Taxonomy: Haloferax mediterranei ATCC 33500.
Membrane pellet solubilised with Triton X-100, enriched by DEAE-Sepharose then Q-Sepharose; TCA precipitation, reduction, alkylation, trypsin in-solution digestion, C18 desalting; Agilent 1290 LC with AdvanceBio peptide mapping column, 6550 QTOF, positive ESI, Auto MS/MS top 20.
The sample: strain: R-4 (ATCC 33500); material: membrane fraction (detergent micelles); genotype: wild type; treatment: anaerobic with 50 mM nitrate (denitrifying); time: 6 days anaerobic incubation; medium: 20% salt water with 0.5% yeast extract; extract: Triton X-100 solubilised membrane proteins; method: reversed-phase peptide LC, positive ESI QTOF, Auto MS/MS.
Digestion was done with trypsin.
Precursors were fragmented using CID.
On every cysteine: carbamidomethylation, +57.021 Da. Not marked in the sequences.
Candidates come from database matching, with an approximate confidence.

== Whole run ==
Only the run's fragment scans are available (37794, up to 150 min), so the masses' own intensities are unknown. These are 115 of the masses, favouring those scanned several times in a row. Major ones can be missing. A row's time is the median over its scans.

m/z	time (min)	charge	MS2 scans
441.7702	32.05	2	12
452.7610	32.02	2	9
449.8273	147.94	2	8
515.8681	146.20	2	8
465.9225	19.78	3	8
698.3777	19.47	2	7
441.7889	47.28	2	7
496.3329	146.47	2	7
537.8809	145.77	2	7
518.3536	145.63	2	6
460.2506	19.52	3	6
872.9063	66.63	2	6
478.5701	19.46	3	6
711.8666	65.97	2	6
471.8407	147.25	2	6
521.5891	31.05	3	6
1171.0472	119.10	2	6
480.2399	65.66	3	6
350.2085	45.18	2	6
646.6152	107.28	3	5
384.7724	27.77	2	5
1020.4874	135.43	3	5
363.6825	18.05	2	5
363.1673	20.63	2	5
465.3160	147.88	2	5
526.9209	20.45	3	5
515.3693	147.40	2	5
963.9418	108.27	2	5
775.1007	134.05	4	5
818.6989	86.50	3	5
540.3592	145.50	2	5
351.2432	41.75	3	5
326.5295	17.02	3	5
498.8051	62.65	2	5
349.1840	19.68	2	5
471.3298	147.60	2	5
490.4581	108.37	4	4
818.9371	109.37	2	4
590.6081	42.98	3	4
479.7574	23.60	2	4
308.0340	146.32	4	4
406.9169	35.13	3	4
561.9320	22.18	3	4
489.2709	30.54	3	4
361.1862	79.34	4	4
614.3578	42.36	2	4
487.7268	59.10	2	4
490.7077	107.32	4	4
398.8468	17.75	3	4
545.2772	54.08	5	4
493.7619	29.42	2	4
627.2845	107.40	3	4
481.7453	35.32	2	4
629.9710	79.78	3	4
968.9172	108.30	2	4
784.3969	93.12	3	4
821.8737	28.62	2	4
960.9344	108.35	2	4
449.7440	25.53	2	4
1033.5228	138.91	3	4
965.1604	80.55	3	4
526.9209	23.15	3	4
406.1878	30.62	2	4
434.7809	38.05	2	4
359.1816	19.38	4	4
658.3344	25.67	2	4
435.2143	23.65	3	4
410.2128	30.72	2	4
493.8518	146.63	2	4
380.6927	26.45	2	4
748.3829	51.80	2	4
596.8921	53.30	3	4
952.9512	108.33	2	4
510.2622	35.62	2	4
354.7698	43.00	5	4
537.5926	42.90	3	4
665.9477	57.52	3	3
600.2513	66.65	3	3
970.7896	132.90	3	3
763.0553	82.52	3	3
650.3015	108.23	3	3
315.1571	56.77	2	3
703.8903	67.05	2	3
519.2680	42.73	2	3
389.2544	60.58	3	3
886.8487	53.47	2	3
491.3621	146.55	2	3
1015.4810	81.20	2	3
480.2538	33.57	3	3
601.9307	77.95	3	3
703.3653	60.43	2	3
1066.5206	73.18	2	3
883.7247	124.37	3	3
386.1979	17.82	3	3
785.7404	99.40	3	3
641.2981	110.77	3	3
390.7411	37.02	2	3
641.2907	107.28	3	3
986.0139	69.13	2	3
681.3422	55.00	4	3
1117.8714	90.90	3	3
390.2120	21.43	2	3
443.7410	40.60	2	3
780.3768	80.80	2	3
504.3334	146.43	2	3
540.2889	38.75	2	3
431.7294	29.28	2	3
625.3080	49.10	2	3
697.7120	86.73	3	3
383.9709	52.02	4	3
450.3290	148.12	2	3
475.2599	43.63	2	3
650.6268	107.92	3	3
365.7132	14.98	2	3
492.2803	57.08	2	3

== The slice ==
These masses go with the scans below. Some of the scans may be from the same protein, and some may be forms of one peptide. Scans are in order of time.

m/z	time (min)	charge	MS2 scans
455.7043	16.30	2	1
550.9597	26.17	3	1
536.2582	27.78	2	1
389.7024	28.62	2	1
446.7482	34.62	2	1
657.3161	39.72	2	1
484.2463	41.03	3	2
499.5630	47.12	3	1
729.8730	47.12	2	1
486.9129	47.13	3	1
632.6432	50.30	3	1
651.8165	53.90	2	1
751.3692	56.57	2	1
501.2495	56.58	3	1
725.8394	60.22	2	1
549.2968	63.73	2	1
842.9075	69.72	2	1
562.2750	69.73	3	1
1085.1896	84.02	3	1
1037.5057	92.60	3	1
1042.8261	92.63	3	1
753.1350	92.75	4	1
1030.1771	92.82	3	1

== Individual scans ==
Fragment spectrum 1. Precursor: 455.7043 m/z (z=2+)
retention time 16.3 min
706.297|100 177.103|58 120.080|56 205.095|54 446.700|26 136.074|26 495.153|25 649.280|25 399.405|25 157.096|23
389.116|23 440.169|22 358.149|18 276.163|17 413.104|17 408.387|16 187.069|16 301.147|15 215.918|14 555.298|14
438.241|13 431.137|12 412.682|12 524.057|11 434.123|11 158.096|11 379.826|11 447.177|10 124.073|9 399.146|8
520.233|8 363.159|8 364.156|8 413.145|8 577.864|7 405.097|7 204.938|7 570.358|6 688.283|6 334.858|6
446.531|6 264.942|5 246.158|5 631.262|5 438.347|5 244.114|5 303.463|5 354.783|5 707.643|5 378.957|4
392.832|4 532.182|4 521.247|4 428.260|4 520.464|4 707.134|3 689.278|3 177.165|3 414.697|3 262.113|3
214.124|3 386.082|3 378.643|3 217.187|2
Putative peptide: GFGEDETR 90%
Source protein: Serine hydroxymethyltransferase (glyA, A0A059TY94)
Ion assignments:
mz,ion
120.080,imm. F
177.103,a2+
187.069,internal-GE
205.095,b2+
262.113,b3+
276.163,y2+
431.137,internal-GEDE
446.700,precursor-H2O++
447.177,precursor-NH3++
520.233,y4+
631.262,y5-H2O+
649.280,y5+
688.283,y6-H2O+
689.278,y6-NH3+
706.297,y6+

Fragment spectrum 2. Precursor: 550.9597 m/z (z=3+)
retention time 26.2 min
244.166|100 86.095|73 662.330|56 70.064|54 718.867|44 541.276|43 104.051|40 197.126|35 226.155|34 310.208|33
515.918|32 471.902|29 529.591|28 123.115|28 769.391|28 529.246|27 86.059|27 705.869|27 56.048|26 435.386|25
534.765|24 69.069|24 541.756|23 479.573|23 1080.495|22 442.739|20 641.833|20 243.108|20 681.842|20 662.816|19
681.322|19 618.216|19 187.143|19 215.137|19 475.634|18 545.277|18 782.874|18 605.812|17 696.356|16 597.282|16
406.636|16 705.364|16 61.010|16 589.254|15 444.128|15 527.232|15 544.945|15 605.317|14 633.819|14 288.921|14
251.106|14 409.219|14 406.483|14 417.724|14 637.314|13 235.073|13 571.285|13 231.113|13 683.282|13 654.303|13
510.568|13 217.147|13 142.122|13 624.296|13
Putative peptide: LTINQSNPGPNRDPK 90%
Source protein: PGF-CTERM sorting domain-containing protein (HFX_2459, I3R7D4)
Ion assignments:
mz,ion
70.064,imm. P
86.095,imm. L/I
187.143,a2+
197.126,b2-H2O+
215.137,b2+
226.155,y2-H2O+
244.166,y2+
310.208,b3-H2O+
541.276,y10++
545.277,precursor-NH3+++
662.330,y12++
718.867,y13++
769.391,y14++

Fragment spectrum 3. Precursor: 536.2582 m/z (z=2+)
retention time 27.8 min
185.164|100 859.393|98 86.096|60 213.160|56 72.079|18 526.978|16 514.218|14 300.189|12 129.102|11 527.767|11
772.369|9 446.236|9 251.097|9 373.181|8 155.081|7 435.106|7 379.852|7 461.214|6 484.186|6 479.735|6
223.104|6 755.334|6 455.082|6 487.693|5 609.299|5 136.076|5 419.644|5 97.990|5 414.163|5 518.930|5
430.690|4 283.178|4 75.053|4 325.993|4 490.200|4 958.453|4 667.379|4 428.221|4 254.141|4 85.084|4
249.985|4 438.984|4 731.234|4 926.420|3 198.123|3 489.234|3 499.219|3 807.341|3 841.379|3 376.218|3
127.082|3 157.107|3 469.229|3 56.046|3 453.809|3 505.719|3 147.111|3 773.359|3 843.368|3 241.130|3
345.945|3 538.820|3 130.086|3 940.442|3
Putative peptide: unknown

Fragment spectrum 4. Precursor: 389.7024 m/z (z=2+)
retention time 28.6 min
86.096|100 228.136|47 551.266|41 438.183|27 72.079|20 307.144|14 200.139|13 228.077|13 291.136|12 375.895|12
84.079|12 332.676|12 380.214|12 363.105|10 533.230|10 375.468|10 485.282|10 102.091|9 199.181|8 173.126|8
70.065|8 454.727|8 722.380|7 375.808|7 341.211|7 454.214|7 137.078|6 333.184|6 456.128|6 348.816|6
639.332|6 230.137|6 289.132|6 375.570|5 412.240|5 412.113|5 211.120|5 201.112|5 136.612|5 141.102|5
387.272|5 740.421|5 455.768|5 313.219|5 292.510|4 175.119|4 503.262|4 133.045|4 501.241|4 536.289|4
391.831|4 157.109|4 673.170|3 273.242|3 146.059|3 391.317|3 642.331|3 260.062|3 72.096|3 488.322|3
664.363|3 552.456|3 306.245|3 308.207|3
Putative peptide: GGIIMCK 70%
Source protein: Serine hydroxymethyltransferase (glyA, A0A059TY94), if the peptide is right
Ion assignments:
mz,ion
84.079,imm. K-NH3
86.096,imm. L/I
200.139,a3+
228.136,b3+
289.132,y2-H2O+
307.144,y2+
332.676,y5++
438.183,y3+
551.266,y4+
664.363,y5+

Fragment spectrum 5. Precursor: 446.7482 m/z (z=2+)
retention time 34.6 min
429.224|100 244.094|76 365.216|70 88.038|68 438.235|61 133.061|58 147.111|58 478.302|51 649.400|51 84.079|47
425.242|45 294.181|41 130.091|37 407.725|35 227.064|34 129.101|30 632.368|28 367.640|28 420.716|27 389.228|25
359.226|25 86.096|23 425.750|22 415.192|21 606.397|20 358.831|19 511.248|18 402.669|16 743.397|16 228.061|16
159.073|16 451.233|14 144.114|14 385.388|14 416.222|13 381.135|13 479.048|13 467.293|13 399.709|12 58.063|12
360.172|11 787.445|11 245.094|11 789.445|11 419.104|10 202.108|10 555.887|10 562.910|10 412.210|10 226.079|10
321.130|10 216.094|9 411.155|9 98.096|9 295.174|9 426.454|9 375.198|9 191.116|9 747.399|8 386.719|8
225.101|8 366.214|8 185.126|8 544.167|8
Putative peptide: DQK[Carbamyl]IAFK 90%
Source protein: PGF-CTERM sorting domain-containing protein (HFX_2459, I3R7D4)
Ion assignments:
mz,ion
86.096,imm. L/I
88.038,a1+
129.101,y1-H2O+
147.111,y1+
185.126,internal-IA
216.094,a2+
226.079,b2-H2O+
227.064,b2-NH3+
244.094,b2+
294.181,y2+
365.216,y3+
389.228,y6++
415.192,b3+
438.235,precursor-NH3++
478.302,y4+
511.248,b4-NH3+
632.368,y5-NH3+
649.400,y5+

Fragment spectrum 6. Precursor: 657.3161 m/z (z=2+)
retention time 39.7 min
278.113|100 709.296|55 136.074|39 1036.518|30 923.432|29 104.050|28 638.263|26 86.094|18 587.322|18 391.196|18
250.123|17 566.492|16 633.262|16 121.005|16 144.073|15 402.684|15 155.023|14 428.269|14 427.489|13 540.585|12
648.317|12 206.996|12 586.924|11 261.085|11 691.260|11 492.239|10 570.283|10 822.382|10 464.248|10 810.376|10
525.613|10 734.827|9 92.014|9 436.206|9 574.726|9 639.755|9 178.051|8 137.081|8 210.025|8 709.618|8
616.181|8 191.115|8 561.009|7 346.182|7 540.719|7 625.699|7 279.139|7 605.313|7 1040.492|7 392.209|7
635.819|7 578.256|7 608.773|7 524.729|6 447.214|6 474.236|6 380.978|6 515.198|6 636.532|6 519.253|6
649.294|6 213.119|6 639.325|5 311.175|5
Putative peptide: YNITIASDSDSK 99%
Source protein: PGF-CTERM sorting domain-containing protein (HFX_2459, I3R7D4)
Ion assignments:
mz,ion
86.094,imm. L/I
136.074,imm. Y
250.123,a2+
261.085,b2-NH3+
278.113,b2+
391.196,b3+
402.684,y8-H2O++
436.206,y4+
464.248,a4+
474.236,b4-H2O+
492.239,b4+
587.322,b5-H2O+
638.263,y6+
648.317,precursor-H2O++
709.296,y7+
822.382,y8+
923.432,y9+
1036.518,y10+

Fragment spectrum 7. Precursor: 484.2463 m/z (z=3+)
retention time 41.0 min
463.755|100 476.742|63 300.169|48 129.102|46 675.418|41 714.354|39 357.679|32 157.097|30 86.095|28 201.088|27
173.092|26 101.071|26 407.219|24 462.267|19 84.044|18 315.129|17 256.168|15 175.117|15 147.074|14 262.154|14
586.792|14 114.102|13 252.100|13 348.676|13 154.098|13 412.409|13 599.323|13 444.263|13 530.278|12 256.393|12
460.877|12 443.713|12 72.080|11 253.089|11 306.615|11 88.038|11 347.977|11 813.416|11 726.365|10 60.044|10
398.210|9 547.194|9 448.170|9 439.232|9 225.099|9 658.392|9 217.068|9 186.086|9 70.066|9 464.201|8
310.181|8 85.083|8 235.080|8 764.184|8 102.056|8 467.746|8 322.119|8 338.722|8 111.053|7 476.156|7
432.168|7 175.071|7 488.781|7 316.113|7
Putative peptide: AESSGDTQPKFLK[Carbamyl] 25% or AESSGDTQPK[Carbamyl]FLK 15%
Source protein: PGF-CTERM sorting domain-containing protein (HFX_2459, I3R7D4), if the peptide is right
Ion assignments (top candidate):
mz,ion
60.044,imm. S
70.066,imm. P
84.044,imm. E-H2O
86.095,imm. L/I
88.038,imm. D
101.071,imm. Q
102.056,imm. E
173.092,a2+
201.088,b2+
432.168,b5+
530.278,y9-NH3++
547.194,b6+
658.392,y5-NH3+
675.418,y5+

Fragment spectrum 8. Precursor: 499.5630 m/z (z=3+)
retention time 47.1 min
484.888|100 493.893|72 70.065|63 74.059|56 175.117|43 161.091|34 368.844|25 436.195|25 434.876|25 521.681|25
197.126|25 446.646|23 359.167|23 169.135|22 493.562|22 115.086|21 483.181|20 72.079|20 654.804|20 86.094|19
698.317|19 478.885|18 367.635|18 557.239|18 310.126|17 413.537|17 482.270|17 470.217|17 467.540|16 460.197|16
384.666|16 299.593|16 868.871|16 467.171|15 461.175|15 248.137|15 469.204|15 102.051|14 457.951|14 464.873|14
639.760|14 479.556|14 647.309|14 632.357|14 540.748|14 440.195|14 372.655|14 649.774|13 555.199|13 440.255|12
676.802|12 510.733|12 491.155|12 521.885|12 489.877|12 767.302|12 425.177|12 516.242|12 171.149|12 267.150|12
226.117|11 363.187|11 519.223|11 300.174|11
Putative peptide: unassigned

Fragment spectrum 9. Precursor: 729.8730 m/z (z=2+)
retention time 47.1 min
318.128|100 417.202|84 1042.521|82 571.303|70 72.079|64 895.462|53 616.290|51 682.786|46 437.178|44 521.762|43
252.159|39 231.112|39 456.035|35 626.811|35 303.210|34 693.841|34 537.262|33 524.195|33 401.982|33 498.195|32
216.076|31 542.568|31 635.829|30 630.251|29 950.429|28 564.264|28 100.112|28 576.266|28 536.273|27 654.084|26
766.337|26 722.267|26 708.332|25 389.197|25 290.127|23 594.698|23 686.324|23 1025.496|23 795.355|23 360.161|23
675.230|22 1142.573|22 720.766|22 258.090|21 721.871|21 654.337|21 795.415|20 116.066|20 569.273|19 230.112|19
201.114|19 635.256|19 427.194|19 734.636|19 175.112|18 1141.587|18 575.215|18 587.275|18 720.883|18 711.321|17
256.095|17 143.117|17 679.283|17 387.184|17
Putative peptide: TSEVFTFDTQKR 90%
Source protein: PGF-CTERM sorting domain-containing protein (HFX_2459, I3R7D4)
Ion assignments:
mz,ion
72.079,imm. V
303.210,y2+
318.128,b3+
389.197,y6-NH3++
417.202,b4+
521.762,y8++
536.273,a5+
564.264,b5+
571.303,y9++
626.811,y10-H2O++
635.829,y10++
895.462,y7+
1025.496,y8-NH3+
1042.521,y8+
1141.587,y9+

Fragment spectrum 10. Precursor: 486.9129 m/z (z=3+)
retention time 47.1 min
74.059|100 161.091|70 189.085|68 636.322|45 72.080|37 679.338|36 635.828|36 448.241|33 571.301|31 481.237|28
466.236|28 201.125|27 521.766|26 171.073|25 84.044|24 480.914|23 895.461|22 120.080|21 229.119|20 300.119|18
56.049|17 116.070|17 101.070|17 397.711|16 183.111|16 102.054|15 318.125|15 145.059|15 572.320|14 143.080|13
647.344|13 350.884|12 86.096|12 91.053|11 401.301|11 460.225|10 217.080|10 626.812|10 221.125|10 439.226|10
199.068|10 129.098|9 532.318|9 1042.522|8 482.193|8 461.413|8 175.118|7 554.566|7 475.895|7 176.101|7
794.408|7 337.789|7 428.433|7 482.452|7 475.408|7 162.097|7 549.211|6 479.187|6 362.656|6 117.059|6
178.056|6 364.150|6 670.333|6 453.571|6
The same neutral mass as scan 9, in a different charge state and at about the same time. Recurring here: scan 9's b3+, y7+, y8+, y8++, y9++ and y10++.
Putative peptide: TSEVFTFDTQKR 99%
Source protein: PGF-CTERM sorting domain-containing protein (HFX_2459, I3R7D4)
Ion assignments:
mz,ion
72.080,imm. V
74.059,a1+
84.044,imm. E-H2O
101.070,imm. Q
102.054,imm. E
120.080,imm. F
161.091,a2+
171.073,b2-H2O+
175.118,y1+
189.085,b2+
217.080,internal-SE
229.119,internal-EV
300.119,b3-H2O+
318.125,b3+
364.150,internal-TFD
397.711,y6++
439.226,y7-H2O++
448.241,y7++
480.914,precursor-H2O+++
481.237,precursor-NH3+++
521.766,y8++
532.318,y4+
571.301,y9++
626.812,y10-H2O++
635.828,y10++
647.344,y5+
670.333,y11-H2O++
679.338,y11++
794.408,y6+
895.461,y7+
1042.522,y8+

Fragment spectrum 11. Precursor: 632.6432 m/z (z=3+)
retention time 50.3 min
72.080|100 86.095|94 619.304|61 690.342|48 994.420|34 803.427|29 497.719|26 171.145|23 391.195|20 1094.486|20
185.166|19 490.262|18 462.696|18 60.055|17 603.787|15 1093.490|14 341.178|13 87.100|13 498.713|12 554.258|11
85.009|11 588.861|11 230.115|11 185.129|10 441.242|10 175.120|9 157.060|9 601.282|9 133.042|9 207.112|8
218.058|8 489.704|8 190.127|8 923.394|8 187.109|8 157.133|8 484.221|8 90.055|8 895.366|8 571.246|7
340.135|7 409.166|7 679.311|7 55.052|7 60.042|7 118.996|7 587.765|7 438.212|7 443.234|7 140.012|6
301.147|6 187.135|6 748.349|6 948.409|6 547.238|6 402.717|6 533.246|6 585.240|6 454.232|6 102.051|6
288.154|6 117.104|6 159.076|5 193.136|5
Putative peptide: VVNNHDDEAVLAEVSER 99%
Source protein: Serine hydroxymethyltransferase (glyA, A0A059TY94)
Ion assignments:
mz,ion
72.080,imm. V
86.095,imm. L/I
87.100,imm. L/I M+1
157.133,internal-LA-CO
175.120,y1+
185.129,internal-LA
187.109,internal-VS
301.147,y5-H2O++
391.195,y3+
443.234,y8-NH3++
490.262,y4+
497.719,b9++
601.282,y5-H2O+
603.787,b11++
619.304,y5+
679.311,b6+
690.342,y6+
803.427,y7+
923.394,b8+
994.420,b9+
1093.490,b10+

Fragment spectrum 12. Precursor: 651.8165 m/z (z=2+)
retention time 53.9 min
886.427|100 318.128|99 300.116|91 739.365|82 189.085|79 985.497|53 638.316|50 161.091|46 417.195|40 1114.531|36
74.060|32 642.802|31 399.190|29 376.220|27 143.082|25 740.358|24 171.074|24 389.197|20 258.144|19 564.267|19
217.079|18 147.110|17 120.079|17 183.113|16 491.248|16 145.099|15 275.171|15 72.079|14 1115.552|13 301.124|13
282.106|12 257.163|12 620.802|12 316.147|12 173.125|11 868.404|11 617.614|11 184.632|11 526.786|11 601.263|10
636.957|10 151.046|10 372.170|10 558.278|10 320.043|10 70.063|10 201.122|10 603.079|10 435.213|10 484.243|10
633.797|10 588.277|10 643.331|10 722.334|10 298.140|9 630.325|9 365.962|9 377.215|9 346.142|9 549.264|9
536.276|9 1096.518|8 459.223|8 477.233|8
Against scan 10, the neutral mass is about 156.10 Da lighter. Recurring here: that scan's b2+ and b3+. Moved by the same mass: scan 10's y4+ to 376.220 (y3+ here), y5+ to 491.248 (y4+ here), y6+ to 638.316 (y5+ here), y7+ to 739.365 (y6+ here), y8+ to 886.427 (y7+ here).
Putative peptide: TSEVFTFDTQK 99%
Source protein: PGF-CTERM sorting domain-containing protein (HFX_2459, I3R7D4)
Ion assignments:
mz,ion
72.079,imm. V
74.060,a1+
120.079,imm. F
161.091,a2+
171.074,b2-H2O+
189.085,b2+
217.079,internal-SE
257.163,y2-H2O+
258.144,y2-NH3+
275.171,y2+
300.116,b3-H2O+
318.128,b3+
376.220,y3+
399.190,b4-H2O+
417.195,b4+
435.213,y7-NH3++
477.233,internal-EVFT
484.243,y8-H2O++
491.248,y4+
549.264,y9-NH3++
564.267,b5+
638.316,y5+
642.802,precursor-H2O++
722.334,y6-NH3+
739.365,y6+
868.404,y7-H2O+
886.427,y7+
985.497,y8+
1096.518,y9-H2O+
1114.531,y9+

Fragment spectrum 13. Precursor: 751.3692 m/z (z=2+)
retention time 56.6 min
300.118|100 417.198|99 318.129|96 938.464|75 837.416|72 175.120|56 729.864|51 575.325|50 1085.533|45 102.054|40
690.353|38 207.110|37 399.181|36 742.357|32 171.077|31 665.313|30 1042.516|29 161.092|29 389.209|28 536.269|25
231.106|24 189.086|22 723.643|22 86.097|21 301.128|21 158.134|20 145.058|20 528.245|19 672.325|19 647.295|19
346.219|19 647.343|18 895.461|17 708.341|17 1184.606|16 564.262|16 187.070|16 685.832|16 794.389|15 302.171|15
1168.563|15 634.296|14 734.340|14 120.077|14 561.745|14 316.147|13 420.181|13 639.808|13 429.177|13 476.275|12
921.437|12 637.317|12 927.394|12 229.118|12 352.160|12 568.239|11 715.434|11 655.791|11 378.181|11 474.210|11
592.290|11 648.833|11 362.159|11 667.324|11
Relative to scan 9, the neutral mass is about 42.99 Da heavier. Recurring here: that scan's b3+, b4+ and b5+. Shifted by that mass: that scan's y7+ to 938.464, y8+ to 1085.533, y9+ to 1184.606.
Putative peptide: TSEVFTFDTQK[Carbamyl]R 90%
Source protein: PGF-CTERM sorting domain-containing protein (HFX_2459, I3R7D4)
Ion assignments:
mz,ion
102.054,imm. E
161.092,a2+
171.077,b2-H2O+
175.120,y1+
189.086,b2+
229.118,internal-EV
300.118,b3-H2O+
316.147,internal-SEV
318.129,b3+
346.219,y2+
399.181,b4-H2O+
417.198,b4+
536.269,a5+
564.262,b5+
575.325,y4+
637.317,a6+
647.295,b6-H2O+
655.791,b11-NH3++
665.313,b6+
690.353,y5+
742.357,precursor-H2O++
837.416,y6+
921.437,y7-NH3+
927.394,b8+
938.464,y7+
1085.533,y8+
1184.606,y9+

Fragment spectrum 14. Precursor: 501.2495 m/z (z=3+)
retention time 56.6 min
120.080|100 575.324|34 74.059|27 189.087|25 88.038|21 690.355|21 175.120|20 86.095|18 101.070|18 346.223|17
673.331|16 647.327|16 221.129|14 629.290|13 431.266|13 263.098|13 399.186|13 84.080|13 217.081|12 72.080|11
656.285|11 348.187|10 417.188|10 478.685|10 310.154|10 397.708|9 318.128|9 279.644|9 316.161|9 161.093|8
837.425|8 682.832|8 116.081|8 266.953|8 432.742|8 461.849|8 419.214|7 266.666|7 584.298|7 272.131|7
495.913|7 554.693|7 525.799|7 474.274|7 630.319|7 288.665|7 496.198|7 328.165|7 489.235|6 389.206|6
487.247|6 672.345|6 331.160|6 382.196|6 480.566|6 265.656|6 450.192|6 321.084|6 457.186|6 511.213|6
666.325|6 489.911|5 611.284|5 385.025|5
The same neutral mass as scan 13, in a different charge state and at about the same time. Shared peaks include scan 13's b2+, b3+, y1+, y2+, y4+, y5+ and y6+.
Putative peptide: TSEVFTFDTQK[Carbamyl]R 90%
Source protein: PGF-CTERM sorting domain-containing protein (HFX_2459, I3R7D4)
Ion assignments:
mz,ion
72.080,imm. V
74.059,a1+
88.038,imm. D
101.070,imm. Q
120.080,imm. F
161.093,a2+
175.120,y1+
189.087,b2+
217.081,internal-SE
318.128,b3+
346.223,y2+
399.186,b4-H2O+
419.214,y6++
474.274,y3+
575.324,y4+
584.298,y9-NH3++
672.345,y5-H2O+
673.331,y5-NH3+
690.355,y5+
837.425,y6+

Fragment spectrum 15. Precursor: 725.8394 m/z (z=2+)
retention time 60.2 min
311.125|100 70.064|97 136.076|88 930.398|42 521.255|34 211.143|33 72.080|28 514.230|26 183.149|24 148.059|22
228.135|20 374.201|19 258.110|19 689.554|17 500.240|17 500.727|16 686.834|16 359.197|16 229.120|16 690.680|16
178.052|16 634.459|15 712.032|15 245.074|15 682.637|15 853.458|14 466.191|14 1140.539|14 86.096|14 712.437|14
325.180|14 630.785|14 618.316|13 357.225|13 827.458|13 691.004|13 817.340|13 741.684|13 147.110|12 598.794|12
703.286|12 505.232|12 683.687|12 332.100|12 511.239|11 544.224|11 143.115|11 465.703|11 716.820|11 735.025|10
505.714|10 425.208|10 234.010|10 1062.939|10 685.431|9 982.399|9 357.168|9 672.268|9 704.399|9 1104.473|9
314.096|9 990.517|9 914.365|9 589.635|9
Putative peptide: VQELCDANPLYE 90%
Source protein: Serine hydroxymethyltransferase (glyA, A0A059TY94)
Ion assignments:
mz,ion
70.064,imm. P
72.080,imm. V
86.096,imm. L/I
136.076,imm. Y
148.059,y1+
228.135,b2+
311.125,y2+
521.255,y4+
716.820,precursor-H2O++
930.398,b8+
1140.539,b10+

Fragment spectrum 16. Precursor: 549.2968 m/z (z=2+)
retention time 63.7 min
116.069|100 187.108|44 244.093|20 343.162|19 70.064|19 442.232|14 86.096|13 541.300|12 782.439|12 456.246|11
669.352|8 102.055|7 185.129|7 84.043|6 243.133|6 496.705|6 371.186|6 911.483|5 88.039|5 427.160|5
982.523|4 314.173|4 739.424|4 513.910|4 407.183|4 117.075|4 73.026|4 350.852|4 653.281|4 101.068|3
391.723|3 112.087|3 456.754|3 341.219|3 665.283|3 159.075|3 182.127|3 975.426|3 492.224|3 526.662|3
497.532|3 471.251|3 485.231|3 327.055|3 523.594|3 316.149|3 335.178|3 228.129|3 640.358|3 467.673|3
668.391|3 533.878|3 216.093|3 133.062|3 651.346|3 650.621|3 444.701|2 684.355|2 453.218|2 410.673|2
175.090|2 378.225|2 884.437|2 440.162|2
Putative peptide: DQVVVQIEAP 99%
Source protein: PGF-CTERM sorting domain-containing protein (HFX_2459, I3R7D4)
Ion assignments:
mz,ion
70.064,imm. P
84.043,imm. E-H2O
86.096,imm. L/I
88.039,a1+
102.055,imm. E
116.069,y1+
187.108,y2+
243.133,internal-IE
244.093,b2+
314.173,internal-IEA
316.149,y3+
341.219,internal-VQI
343.162,b3+
442.232,b4+
541.300,b5+
651.346,b6-H2O+
669.352,b6+
782.439,b7+
911.483,b8+
982.523,b9+

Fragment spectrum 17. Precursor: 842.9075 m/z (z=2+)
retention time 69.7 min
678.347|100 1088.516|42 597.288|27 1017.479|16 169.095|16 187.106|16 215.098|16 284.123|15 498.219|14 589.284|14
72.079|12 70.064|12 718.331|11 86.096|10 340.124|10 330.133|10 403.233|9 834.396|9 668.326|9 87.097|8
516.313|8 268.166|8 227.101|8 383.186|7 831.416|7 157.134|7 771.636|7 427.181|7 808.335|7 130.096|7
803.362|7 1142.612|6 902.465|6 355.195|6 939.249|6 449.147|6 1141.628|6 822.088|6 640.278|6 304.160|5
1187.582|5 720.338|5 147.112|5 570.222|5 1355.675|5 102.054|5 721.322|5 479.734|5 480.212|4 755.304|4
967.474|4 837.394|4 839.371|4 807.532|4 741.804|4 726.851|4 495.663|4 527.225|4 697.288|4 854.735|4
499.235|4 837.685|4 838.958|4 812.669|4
Putative peptide: DVDPAVADALEGEVER 99%
Source protein: Serine hydroxymethyltransferase (glyA, A0A059TY94)
Ion assignments:
mz,ion
70.064,imm. P
72.079,imm. V
86.096,imm. L/I
102.054,imm. E
169.095,internal-PA
187.106,a2+
215.098,b2+
268.166,internal-PAV
284.123,internal-DPA
304.160,y2+
330.133,b3+
403.233,y3+
427.181,b4+
480.212,b5-H2O+
498.219,b5+
589.284,y5+
597.288,b6+
668.326,b7+
678.347,y13++
718.331,y6+
726.851,y14-H2O++
831.416,y7+
834.396,precursor-NH3++
902.465,y8+
967.474,b10+
1017.479,y9+
1088.516,y10+
1187.582,y11+
1355.675,y13+

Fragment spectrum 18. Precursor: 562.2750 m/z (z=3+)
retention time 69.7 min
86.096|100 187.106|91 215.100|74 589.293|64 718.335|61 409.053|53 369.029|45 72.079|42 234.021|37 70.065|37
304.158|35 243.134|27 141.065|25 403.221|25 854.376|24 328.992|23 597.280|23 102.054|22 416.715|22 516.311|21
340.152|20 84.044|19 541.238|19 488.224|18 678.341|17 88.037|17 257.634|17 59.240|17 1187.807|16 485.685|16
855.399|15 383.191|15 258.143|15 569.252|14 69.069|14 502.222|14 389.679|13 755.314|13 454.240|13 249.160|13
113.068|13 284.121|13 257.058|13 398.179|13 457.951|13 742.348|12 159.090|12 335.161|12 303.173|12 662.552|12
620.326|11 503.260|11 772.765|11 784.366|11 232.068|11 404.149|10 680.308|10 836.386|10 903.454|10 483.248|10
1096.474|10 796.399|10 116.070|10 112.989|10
Same neutral mass as scan 17, at another charge and at about the same time. The peaks in common include scan 17's b2+, b6+, y2+, y5+, y6+ and y13++.
Putative peptide: DVDPAVADALEGEVER 90%
Source protein: Serine hydroxymethyltransferase (glyA, A0A059TY94)
Ion assignments:
mz,ion
70.065,imm. P
72.079,imm. V
84.044,imm. E-H2O
86.096,imm. L/I
88.037,a1+
102.054,imm. E
187.106,a2+
215.100,b2+
257.634,y4-H2O++
284.121,internal-DPA
304.158,y2+
383.191,internal-VDPA
403.221,y3+
589.293,y5+
597.280,b6+
678.341,y13++
718.335,y6+
836.386,b9-H2O+
854.376,b9+

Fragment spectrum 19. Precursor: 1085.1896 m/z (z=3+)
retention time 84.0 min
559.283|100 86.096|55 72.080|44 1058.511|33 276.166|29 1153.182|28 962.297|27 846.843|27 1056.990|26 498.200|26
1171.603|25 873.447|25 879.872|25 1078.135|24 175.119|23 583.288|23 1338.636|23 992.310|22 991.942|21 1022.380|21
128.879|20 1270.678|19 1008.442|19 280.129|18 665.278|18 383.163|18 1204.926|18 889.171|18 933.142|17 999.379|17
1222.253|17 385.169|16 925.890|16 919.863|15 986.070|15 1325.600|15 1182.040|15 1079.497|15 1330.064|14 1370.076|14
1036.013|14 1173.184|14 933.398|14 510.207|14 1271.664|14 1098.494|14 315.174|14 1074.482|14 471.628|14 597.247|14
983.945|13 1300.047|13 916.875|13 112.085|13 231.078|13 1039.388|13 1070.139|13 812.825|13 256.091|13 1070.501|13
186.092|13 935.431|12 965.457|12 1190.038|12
Putative peptide: DSHPDLTGGDAEDALESTGIVLNANTVPGETR selected as M+2 90%
Source protein: Serine hydroxymethyltransferase (glyA, A0A059TY94)
Ion assignments:
mz,ion
72.080,imm. V
86.096,imm. L/I
112.085,imm. R-NH3
175.119,y1+
276.166,y2+
385.169,internal-PGET
498.200,b10++
559.283,y5+
665.278,b6+
846.843,b17-H2O++
873.447,y8+
925.890,b19-H2O++
1058.511,y10+
1171.603,y11+
1190.038,b24++
1270.678,y12+
1338.636,b27-NH3++

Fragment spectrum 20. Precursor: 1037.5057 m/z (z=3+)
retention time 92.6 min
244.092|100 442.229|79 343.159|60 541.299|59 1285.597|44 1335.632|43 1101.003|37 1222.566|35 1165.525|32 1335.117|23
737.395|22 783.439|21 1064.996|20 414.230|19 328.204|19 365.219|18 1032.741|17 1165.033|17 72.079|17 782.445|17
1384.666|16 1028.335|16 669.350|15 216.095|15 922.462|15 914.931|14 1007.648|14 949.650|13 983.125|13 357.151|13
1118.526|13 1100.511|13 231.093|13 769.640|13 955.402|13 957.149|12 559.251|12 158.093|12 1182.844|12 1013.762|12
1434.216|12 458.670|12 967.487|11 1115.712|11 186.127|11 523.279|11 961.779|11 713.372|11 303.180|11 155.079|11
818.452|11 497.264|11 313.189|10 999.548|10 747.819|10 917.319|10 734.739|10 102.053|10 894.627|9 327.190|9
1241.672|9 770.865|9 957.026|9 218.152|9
Putative peptide: DQVVVQIEAPGLEGTVGAQDDETPQFFAK with a sodium ion in place of a proton (+21.982 Da); the site is not settled 40%
Source protein: PGF-CTERM sorting domain-containing protein (HFX_2459, I3R7D4), if the peptide is right
Ion assignments:
mz,ion
72.079,imm. V
102.053,imm. E
216.095,a2+
218.152,y2+
244.092,b2+
343.159,b3+
365.219,y3+
442.229,b4+
523.279,b5-H2O+
541.299,b5+
669.350,b6+
737.395,y6+
782.445,b7+
967.487,y8+
1064.996,y20++
1100.511,y21++
1165.033,y22++
1165.525,y22++ M+1
1285.597,y24++
1335.117,y25++
1384.666,y26++
1434.216,y27++

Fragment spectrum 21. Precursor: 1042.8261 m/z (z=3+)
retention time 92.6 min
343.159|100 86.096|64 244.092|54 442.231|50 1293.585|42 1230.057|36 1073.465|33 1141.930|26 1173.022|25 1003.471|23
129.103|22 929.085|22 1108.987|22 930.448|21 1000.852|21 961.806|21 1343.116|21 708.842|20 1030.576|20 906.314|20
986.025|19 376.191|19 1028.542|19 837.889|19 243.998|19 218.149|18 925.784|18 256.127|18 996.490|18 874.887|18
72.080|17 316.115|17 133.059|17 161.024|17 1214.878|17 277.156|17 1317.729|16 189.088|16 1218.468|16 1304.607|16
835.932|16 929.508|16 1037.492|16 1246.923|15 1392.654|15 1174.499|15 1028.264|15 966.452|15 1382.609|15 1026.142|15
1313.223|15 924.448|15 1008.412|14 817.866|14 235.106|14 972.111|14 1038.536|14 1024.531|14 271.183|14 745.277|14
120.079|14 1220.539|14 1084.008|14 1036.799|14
Putative peptide: no reliable match

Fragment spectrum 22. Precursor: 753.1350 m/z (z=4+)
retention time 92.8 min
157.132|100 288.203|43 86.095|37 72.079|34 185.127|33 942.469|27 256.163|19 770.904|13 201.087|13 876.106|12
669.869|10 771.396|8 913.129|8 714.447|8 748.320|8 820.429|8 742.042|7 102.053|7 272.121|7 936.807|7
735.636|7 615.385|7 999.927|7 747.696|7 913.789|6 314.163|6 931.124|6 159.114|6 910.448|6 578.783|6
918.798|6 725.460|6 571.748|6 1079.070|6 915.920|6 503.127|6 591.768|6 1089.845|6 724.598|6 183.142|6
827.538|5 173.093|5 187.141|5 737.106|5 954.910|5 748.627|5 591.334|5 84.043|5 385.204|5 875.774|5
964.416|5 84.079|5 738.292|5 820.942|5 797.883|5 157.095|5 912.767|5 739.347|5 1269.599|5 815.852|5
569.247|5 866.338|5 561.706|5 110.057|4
Putative peptide: ALAETFEDHGLSVVSDGTDTHLVLVDLR 90%
Source protein: Serine hydroxymethyltransferase (glyA, A0A059TY94)
Ion assignments:
mz,ion
72.079,imm. V
84.043,imm. E-H2O
86.095,imm. L/I
157.132,a2+
173.093,internal-AE-CO
185.127,b2+
201.087,internal-AE
256.163,b3+
288.203,y2+
385.204,b4+
615.385,y5+
669.869,y12++
714.447,y6+
748.627,precursor-H2O++++
770.904,y14++
820.429,y15++
827.538,y7+
875.774,y24+++
876.106,y24+++ M+1
918.798,y25+++
942.469,y26+++

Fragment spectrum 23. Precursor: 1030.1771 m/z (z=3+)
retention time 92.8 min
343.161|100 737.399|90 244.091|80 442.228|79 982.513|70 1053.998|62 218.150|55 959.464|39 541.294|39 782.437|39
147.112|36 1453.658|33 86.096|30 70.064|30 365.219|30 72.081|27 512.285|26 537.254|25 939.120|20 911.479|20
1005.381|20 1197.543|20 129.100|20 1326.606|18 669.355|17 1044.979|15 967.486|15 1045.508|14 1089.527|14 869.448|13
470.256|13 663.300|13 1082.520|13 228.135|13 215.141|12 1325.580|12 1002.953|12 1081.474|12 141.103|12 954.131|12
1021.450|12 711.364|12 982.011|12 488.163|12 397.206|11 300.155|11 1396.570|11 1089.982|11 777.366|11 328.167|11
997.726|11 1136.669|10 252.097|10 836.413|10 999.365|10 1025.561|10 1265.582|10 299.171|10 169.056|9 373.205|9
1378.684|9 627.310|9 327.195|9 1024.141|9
Compared with scan 16, this peptide measures about 1990.93 Da heavier. Recurring here: scan 16's b2+, b3+, b4+, b5+, b6+, b7+, b8+ and b9+.
Putative peptide: DQVVVQIEAPGLEGTVGAQDDETPQFFAK 99%
Source protein: PGF-CTERM sorting domain-containing protein (HFX_2459, I3R7D4)
Ion assignments:
mz,ion
70.064,imm. P
72.081,imm. V
86.096,imm. L/I
129.100,y1-H2O+
147.112,y1+
218.150,y2+
228.135,internal-QV
244.091,b2+
300.155,internal-GLE
343.161,b3+
365.219,y3+
397.206,internal-PGLE
442.228,b4+
470.256,internal-VQIE
488.163,internal-QDDE
512.285,y4+
541.294,b5+
663.300,y11++
669.355,b6+
737.399,y6+
782.437,b7+
911.479,b8+
967.486,y8+
982.513,b9+
1044.979,y20-H2O++
1053.998,y20++
1082.520,y9+
1089.527,y21++
1197.543,y10+
1325.580,y11+
1453.658,y13+

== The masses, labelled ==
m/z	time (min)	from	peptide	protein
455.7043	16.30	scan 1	GFGEDETR	glyA
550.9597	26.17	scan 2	LTINQSNPGPNRDPK	PGF-CTERM sorting domain-containing protein (I3R7D4)
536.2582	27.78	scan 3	unassigned	-
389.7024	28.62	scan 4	GGIIMCK (uncertain)	glyA, if the peptide is right
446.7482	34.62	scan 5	DQK[Carbamyl]IAFK	PGF-CTERM sorting domain-containing protein (I3R7D4)
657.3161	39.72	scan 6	YNITIASDSDSK	PGF-CTERM sorting domain-containing protein (I3R7D4)
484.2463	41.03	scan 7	AESSGDTQPKFLK[Carbamyl] (only a guess)	PGF-CTERM sorting domain-containing protein (I3R7D4), if the peptide is right
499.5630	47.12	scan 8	unassigned	-
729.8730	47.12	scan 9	TSEVFTFDTQKR	PGF-CTERM sorting domain-containing protein (I3R7D4)
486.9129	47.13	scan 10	TSEVFTFDTQKR	PGF-CTERM sorting domain-containing protein (I3R7D4)
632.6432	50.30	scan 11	VVNNHDDEAVLAEVSER	glyA
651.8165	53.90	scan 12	TSEVFTFDTQK	PGF-CTERM sorting domain-containing protein (I3R7D4)
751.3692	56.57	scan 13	TSEVFTFDTQK[Carbamyl]R	PGF-CTERM sorting domain-containing protein (I3R7D4)
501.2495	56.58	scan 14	TSEVFTFDTQK[Carbamyl]R	PGF-CTERM sorting domain-containing protein (I3R7D4)
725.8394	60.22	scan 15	VQELCDANPLYE	glyA
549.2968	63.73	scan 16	DQVVVQIEAP	PGF-CTERM sorting domain-containing protein (I3R7D4)
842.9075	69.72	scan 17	DVDPAVADALEGEVER	glyA
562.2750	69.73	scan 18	DVDPAVADALEGEVER	glyA
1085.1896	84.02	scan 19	DSHPDLTGGDAEDALESTGIVLNANTVPGETR selected as M+2	glyA
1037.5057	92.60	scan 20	DQVVVQIEAPGLEGTVGAQDDETPQFFAK, carrying a sodium ion in place of a proton (+21.982 Da) at an undetermined site (only a guess)	PGF-CTERM sorting domain-containing protein (I3R7D4), if the peptide is right
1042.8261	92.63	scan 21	unassigned	-
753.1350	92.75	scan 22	ALAETFEDHGLSVVSDGTDTHLVLVDLR	glyA
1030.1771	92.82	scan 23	DQVVVQIEAPGLEGTVGAQDDETPQFFAK	PGF-CTERM sorting domain-containing protein (I3R7D4)

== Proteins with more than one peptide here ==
- Scans 1, 11, 15, 17, 18, 19 and 22: 6 peptides of Serine hydroxymethyltransferase (glyA, A0A059TY94). These scans cover residues 8-23, 294-353, 372-379 and 388-416 of its 416 residues. Scan 4 may belong here too.
- Scans 2, 5, 6, 9, 10, 12, 13, 14, 16 and 23: 7 peptides of PGF-CTERM sorting domain-containing protein (HFX_2459, I3R7D4). These scans cover residues 289-300, 306-317, 585-620 and 630-644 of its 904 residues. Scans 7 and 20 may belong here too.